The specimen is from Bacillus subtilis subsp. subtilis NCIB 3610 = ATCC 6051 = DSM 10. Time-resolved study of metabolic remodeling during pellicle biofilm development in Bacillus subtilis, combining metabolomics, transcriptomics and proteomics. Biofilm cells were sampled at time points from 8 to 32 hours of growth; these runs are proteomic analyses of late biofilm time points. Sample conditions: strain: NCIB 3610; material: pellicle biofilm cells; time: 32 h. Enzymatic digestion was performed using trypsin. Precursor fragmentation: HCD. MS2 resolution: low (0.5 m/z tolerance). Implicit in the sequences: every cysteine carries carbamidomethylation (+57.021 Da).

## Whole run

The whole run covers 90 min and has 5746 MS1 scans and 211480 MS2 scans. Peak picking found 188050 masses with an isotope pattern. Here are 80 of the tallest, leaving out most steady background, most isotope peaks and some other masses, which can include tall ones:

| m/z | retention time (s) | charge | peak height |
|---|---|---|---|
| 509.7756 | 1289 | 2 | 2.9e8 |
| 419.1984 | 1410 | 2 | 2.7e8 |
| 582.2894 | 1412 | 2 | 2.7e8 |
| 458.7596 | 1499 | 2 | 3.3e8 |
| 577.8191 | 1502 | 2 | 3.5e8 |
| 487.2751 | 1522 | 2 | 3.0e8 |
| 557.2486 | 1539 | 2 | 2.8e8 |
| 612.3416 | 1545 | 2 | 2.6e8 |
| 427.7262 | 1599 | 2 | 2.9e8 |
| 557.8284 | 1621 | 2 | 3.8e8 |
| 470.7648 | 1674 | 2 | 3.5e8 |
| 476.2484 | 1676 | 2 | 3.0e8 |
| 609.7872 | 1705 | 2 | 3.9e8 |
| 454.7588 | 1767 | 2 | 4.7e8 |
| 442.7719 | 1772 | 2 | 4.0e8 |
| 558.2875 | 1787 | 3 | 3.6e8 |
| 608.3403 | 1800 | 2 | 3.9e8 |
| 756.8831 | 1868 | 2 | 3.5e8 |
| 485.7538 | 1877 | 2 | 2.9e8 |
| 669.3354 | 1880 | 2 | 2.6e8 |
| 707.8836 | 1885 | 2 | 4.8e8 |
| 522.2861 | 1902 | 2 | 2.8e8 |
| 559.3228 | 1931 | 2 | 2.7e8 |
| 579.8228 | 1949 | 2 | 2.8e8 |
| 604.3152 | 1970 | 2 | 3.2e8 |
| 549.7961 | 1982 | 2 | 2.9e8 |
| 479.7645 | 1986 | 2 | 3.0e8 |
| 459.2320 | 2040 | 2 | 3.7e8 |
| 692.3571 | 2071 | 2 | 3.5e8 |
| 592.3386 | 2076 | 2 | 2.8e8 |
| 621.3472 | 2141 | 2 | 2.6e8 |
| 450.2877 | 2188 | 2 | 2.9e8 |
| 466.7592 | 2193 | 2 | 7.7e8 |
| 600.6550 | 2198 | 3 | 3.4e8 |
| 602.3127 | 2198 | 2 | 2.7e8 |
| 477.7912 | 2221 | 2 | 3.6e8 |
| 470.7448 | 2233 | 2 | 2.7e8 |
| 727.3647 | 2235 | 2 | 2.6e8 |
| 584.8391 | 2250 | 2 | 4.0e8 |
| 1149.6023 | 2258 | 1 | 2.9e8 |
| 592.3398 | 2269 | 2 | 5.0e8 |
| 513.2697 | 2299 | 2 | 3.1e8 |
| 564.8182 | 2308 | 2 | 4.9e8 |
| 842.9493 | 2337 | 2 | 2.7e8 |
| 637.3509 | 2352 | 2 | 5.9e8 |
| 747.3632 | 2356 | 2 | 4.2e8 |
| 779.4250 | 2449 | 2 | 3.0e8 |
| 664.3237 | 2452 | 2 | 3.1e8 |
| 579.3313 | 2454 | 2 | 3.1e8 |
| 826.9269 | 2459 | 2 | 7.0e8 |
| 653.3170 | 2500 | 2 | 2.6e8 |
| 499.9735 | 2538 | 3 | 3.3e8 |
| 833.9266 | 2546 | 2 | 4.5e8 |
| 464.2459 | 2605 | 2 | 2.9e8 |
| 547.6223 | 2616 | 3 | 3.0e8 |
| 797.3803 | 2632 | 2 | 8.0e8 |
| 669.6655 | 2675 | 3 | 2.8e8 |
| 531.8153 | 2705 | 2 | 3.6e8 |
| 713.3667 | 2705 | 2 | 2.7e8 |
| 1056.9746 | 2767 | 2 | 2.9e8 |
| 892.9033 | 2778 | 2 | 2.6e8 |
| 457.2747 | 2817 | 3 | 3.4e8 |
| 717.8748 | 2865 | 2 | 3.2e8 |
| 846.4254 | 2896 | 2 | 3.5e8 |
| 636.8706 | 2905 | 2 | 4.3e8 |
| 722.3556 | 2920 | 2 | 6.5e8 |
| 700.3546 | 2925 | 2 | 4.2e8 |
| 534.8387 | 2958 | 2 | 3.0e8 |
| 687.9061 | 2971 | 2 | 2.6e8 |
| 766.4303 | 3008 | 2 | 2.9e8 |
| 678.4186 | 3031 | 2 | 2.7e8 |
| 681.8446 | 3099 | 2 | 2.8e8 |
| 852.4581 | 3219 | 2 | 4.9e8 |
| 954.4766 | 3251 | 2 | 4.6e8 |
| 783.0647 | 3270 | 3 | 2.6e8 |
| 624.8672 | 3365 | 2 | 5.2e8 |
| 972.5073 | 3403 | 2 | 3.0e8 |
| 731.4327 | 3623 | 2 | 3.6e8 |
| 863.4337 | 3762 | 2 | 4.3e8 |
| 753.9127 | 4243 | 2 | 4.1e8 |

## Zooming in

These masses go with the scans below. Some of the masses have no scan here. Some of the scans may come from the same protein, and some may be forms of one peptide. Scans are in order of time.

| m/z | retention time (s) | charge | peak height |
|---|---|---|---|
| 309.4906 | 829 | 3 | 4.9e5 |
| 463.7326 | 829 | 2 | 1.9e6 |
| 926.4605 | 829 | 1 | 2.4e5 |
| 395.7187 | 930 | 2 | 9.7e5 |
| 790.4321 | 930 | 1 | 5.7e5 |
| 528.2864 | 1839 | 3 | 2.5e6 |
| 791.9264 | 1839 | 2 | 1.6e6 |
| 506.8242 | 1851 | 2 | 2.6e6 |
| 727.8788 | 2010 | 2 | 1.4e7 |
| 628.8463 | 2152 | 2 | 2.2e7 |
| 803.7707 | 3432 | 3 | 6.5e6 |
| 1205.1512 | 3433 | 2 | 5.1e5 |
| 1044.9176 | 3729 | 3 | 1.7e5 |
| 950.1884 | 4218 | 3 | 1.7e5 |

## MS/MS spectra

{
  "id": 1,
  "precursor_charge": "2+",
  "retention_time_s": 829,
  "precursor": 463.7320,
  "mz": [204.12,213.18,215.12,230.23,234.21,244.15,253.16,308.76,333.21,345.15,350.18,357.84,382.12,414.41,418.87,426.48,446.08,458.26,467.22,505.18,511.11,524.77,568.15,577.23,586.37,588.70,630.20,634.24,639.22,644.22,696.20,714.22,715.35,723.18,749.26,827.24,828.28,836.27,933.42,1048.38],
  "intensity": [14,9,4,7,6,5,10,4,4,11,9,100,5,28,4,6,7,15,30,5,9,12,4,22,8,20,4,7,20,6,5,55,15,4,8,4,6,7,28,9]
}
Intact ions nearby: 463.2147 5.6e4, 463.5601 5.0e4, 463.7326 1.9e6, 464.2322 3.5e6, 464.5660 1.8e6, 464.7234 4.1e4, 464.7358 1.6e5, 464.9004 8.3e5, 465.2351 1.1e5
Peak identities: 204.12 = y2+, 333.21 = y3+, 577.23 = y5+, 714.22 = y6+, 357.84 = y6++, 827.24 = y7+, 414.41 = y7++, 213.18 = b2+, 350.18 = b3+, 723.18 = b6+, 696.20 = y6-H2O+, 715.35 = y6+ iso1
Assignment: VIHDEEGK
Reliability: high
Protein: Fe(3+)-citrate-binding protein YfmC (yfmC, O34348)

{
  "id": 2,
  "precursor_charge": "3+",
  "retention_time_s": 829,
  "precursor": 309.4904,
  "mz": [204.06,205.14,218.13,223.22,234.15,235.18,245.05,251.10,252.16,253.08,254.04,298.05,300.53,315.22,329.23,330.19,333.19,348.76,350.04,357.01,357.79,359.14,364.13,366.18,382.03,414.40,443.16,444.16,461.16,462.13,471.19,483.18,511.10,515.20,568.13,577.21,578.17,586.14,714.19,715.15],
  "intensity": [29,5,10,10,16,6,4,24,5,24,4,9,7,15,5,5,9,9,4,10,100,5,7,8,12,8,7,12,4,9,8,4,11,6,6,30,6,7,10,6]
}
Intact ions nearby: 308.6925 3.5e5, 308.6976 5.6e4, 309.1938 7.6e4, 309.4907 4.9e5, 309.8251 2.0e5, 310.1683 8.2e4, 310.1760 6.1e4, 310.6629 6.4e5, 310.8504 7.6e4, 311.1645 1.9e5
The same neutral mass as scan 1, at another charge and at about the same time. Shared peaks include scan 1's b3+, y2+, y3+, y5+, y6+ and y6++.
Peak identities: 204.06 = y2+, 333.19 = y3+, 462.13 = y4+, 577.21 = y5+, 714.19 = y6+, 357.79 = y6++, 350.04 = b3+, 298.05 = b5++, 444.16 = y4-H2O+, 348.76 = y6-H2O++, 578.17 = y5+ iso1, 715.15 = y6+ iso1
Assignment: VIHDEEGK
Reliability: high
Protein: Fe(3+)-citrate-binding protein YfmC (yfmC, O34348)

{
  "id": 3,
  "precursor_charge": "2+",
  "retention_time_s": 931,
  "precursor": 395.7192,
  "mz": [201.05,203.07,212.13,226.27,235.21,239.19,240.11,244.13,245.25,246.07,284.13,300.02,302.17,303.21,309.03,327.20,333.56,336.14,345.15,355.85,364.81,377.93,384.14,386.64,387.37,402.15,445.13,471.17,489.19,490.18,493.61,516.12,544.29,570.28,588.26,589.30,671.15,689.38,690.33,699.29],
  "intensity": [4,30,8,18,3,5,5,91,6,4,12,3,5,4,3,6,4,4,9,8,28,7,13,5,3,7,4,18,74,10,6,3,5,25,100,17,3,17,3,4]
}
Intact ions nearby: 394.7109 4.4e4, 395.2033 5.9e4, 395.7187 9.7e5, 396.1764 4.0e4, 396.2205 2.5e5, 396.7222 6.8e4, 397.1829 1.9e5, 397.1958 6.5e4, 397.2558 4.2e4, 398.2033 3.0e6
Peak identities: 244.13 = y2+, 345.15 = y3+, 402.15 = y4+, 489.19 = y5+, 588.26 = y6+, 689.38 = y7+, 203.07 = b2+, 302.17 = b3+, 327.20 = y3-H2O+, 384.14 = y4-H2O+, 471.17 = y5-H2O+, 570.28 = y6-H2O+, 284.13 = b3-H2O+, 386.64 = p-H2O++, 490.18 = y5+ iso1, 589.30 = y6+ iso1, 690.33 = y7+ iso1
Assignment: TTVSGTPK
Reliability: high
Protein: Fe(3+)-citrate-binding protein YfmC (yfmC, O34348)

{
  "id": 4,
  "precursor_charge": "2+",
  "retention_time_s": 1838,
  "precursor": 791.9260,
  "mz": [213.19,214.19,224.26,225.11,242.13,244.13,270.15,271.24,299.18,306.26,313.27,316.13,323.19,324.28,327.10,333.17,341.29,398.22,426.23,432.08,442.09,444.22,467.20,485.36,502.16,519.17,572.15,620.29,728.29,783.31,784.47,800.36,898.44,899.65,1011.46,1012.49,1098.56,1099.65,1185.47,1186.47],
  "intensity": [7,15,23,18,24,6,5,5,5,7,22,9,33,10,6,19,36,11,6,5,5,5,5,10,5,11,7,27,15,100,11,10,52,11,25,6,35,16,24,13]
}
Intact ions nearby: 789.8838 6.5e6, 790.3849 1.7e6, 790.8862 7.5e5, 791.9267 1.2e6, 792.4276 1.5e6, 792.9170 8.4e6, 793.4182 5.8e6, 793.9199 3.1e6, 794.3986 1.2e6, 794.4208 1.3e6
Peak identities: 333.17 = y3+, 432.08 = y4+, 519.17 = y5+, 620.29 = y6+, 783.31 = y7+, 898.44 = y8+, 1011.46 = y9+, 1098.56 = y10+, 1185.47 = y11+, 728.29 = y14++, 242.13 = b2+, 341.29 = b3+, 398.22 = b4+, 485.36 = b5+, 572.15 = b6+, 800.36 = b8+, 316.13 = y3-NH3+, 502.16 = y5-NH3+, 224.26 = b2-H2O+, 323.19 = b3-H2O+, 467.20 = b5-H2O+, 214.19 = a2+, 313.27 = a3+, 784.47 = y7+ iso1, 1012.49 = y9+ iso1, 1099.65 = y10+ iso1, 1186.47 = y11+ iso1
Assignment: KLVGSSIDYTSVGTR
Reliability: high
Protein: Fe(3+)-citrate-binding protein YfmC (yfmC, O34348)

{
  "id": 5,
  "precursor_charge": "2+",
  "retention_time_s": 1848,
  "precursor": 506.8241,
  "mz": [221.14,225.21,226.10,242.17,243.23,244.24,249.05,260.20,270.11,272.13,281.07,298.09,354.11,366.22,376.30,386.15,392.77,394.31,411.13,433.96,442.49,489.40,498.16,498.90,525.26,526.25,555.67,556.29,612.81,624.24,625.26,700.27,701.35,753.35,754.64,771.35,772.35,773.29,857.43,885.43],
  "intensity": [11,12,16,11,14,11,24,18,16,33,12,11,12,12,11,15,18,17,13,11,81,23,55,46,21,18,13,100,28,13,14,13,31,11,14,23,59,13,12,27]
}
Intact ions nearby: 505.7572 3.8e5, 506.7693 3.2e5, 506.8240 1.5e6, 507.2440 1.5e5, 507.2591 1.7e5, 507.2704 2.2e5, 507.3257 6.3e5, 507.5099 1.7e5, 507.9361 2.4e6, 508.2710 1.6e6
Peak identities: 260.20 = y2+, 700.27 = y6+, 771.35 = y7+, 386.15 = y7++, 442.49 = y8++, 242.17 = b2+, 624.24 = b6+, 753.35 = b7+, 225.21 = b2-NH3+, 498.16 = p-H2O++
Assignment: KIAPTIELK
Reliability: high
Protein: Fe(3+)-citrate-binding protein YfmC (yfmC, O34348)

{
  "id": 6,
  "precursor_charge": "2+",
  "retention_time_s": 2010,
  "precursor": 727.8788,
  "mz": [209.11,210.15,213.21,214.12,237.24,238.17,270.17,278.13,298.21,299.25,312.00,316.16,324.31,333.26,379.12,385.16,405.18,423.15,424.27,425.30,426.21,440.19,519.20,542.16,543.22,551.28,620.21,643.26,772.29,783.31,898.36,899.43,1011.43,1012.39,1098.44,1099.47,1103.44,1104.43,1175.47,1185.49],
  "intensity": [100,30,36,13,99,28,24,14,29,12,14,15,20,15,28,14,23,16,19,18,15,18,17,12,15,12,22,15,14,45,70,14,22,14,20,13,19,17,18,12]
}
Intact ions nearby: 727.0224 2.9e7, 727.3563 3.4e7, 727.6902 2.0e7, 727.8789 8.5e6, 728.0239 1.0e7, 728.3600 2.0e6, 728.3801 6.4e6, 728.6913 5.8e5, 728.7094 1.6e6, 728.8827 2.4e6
Against scan 4, the neutral mass is about 128.09 Da lighter. The peaks in common include scan 4's y3+, y5+, y6+, y7+, y8+, y9+, y10+ and y11+. Moved by the same mass: scan 4's b3+ to 213.21 (b2+ here), b4+ to 270.17 (b3+ here).
Peak identities: 333.26 = y3+, 519.20 = y5+, 620.21 = y6+, 783.31 = y7+, 898.36 = y8+, 1011.43 = y9+, 1098.44 = y10+, 1185.49 = y11+, 213.21 = b2+, 270.17 = b3+, 316.16 = y3-NH3+, 899.43 = y8+ iso1, 1012.39 = y9+ iso1, 1099.47 = y10+ iso1
Assignment: LVGSSIDYTSVGTR
Reliability: high
Protein: Fe(3+)-citrate-binding protein YfmC (yfmC, O34348)

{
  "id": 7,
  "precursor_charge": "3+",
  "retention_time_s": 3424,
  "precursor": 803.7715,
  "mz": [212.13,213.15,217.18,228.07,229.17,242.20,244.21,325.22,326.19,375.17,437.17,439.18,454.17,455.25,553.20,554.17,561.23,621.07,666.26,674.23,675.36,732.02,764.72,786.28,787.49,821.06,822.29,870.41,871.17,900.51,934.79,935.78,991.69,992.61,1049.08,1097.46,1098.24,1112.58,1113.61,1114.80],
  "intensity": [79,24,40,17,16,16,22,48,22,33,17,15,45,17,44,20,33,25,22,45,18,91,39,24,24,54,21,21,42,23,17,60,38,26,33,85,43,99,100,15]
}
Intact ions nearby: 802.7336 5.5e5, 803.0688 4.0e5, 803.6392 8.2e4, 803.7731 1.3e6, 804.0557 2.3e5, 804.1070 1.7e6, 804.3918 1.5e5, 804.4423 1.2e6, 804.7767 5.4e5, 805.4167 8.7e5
Peak identities: 375.17 = y3+, 561.23 = y5+, 674.23 = y6+, 900.51 = y8+, 1112.58 = y10+, 621.07 = y11++, 764.72 = y14++, 821.06 = y15++, 870.41 = y16++, 934.79 = y17++, 991.69 = y18++, 1049.08 = y19++, 1097.46 = y20++, 732.02 = y20+++, 217.18 = b2+, 675.36 = y6+ iso1
Assignment: SEPNLEVISSLKPDLIIADAER
Reliability: high
Protein: Fe(3+)-citrate-binding protein YfmC (yfmC, O34348)

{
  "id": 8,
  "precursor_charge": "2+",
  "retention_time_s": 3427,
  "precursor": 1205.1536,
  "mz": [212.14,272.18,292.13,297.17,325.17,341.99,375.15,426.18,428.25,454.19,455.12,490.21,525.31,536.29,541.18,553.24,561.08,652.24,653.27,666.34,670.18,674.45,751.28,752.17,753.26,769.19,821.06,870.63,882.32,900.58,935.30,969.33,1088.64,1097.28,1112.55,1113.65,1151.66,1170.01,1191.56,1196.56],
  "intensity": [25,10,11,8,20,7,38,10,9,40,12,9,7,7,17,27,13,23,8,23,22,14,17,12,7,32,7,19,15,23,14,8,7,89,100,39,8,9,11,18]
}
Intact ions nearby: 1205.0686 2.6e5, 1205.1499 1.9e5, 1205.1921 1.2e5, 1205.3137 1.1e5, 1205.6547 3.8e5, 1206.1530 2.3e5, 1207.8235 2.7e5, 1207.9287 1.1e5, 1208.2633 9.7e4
The same neutral mass as scan 7, in a different charge state and at about the same time. The peaks in common include that scan's y3+, y5+, y6+, y8+, y10+, y15++, y16++ and y20++.
Peak identities: 375.15 = y3+, 490.21 = y4+, 561.08 = y5+, 674.45 = y6+, 900.58 = y8+, 1112.55 = y10+, 821.06 = y15++, 870.63 = y16++, 935.30 = y17++, 1097.28 = y20++, 428.25 = b4+, 541.18 = b5+, 670.18 = b6+, 769.19 = b7+, 882.32 = b8+, 969.33 = b9+, 652.24 = b6-H2O+, 751.28 = b7-H2O+, 1151.66 = b11-H2O+, 1113.65 = y10+ iso1
Assignment: SEPNLEVISSLKPDLIIADAER
Reliability: high
Protein: Fe(3+)-citrate-binding protein YfmC (yfmC, O34348)

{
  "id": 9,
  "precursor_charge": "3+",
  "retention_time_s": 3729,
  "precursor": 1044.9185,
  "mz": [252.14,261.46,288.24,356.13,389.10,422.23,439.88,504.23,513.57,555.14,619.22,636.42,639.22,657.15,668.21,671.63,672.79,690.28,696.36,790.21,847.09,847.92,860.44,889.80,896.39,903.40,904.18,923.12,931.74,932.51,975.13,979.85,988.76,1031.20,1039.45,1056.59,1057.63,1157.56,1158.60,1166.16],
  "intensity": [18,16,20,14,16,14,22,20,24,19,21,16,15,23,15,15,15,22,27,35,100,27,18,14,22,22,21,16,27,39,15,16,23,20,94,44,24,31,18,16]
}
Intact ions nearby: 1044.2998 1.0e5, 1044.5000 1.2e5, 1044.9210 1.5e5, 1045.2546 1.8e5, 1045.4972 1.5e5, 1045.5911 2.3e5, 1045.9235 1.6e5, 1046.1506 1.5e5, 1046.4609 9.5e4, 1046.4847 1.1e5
Peak identities: 389.10 = y3+, 504.23 = y4+, 619.22 = y5+, 690.28 = y6+, 860.44 = y8+, 1056.59 = y10+, 1157.56 = y11+, 696.36 = b6+, 636.42 = b11++, 790.21 = b14++, 847.09 = b15++, 903.40 = b16++, 932.51 = b17++, 988.76 = b18++, 1166.16 = b22++, 896.39 = y17++ or b8+, 923.12 = b17-H2O++ or y18-NH3++, 1057.63 = y10+ iso1, 1158.60 = y11+ iso1
Assignment: RVVVLELSFLDAVHNLGITPVGIADDNKK
Reliability: high
Protein: Fe(3+)-citrate-binding protein YfmC (yfmC, O34348)

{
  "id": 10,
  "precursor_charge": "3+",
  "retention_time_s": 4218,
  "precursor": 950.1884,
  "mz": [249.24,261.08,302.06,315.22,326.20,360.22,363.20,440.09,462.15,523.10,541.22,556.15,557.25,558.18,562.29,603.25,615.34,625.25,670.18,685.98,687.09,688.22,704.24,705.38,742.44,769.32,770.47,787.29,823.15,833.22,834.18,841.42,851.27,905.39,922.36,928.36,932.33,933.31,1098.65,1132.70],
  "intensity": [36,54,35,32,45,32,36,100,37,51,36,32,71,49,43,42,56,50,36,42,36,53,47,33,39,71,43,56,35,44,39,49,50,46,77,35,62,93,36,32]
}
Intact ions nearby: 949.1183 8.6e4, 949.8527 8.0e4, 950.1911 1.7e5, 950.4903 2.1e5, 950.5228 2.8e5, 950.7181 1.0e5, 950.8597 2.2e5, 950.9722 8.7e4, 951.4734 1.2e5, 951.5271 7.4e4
Peak identities: 261.08 = y2+, 562.29 = y5+, 928.36 = y9+, 1098.65 = y21++, 851.27 = y24+++, 769.32 = b14++
Assignment: VVVLELSFLDAVHNLGITPVGIADDNK
Reliability: very low
Protein: Fe(3+)-citrate-binding protein YfmC (yfmC, O34348), if the peptide is right

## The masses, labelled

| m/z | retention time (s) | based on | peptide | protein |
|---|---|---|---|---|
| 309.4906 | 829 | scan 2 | VIHDEEGK | yfmC |
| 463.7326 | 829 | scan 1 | VIHDEEGK | yfmC |
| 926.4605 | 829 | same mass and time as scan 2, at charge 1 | VIHDEEGK | yfmC |
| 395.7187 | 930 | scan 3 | TTVSGTPK | yfmC |
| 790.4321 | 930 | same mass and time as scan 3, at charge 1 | TTVSGTPK | yfmC |
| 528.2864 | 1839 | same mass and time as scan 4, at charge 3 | KLVGSSIDYTSVGTR | yfmC |
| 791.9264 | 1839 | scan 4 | KLVGSSIDYTSVGTR | yfmC |
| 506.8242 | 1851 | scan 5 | KIAPTIELK | yfmC |
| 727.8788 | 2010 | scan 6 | LVGSSIDYTSVGTR | yfmC |
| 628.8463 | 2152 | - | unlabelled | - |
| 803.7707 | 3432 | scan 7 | SEPNLEVISSLKPDLIIADAER | yfmC |
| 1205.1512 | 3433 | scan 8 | SEPNLEVISSLKPDLIIADAER | yfmC |
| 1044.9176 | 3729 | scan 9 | RVVVLELSFLDAVHNLGITPVGIADDNKK | yfmC |
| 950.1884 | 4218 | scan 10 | VVVLELSFLDAVHNLGITPVGIADDNK (only a guess) | yfmC, if the peptide is right |

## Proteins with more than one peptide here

- Scans 1, 2, 3, 4, 5, 6, 7, 8 and 9: 7 peptides of Fe(3+)-citrate-binding protein YfmC (yfmC, O34348). These scans cover residues 44-88, 93-129 and 139-147 of its 315 residues. Scan 10 may belong here too.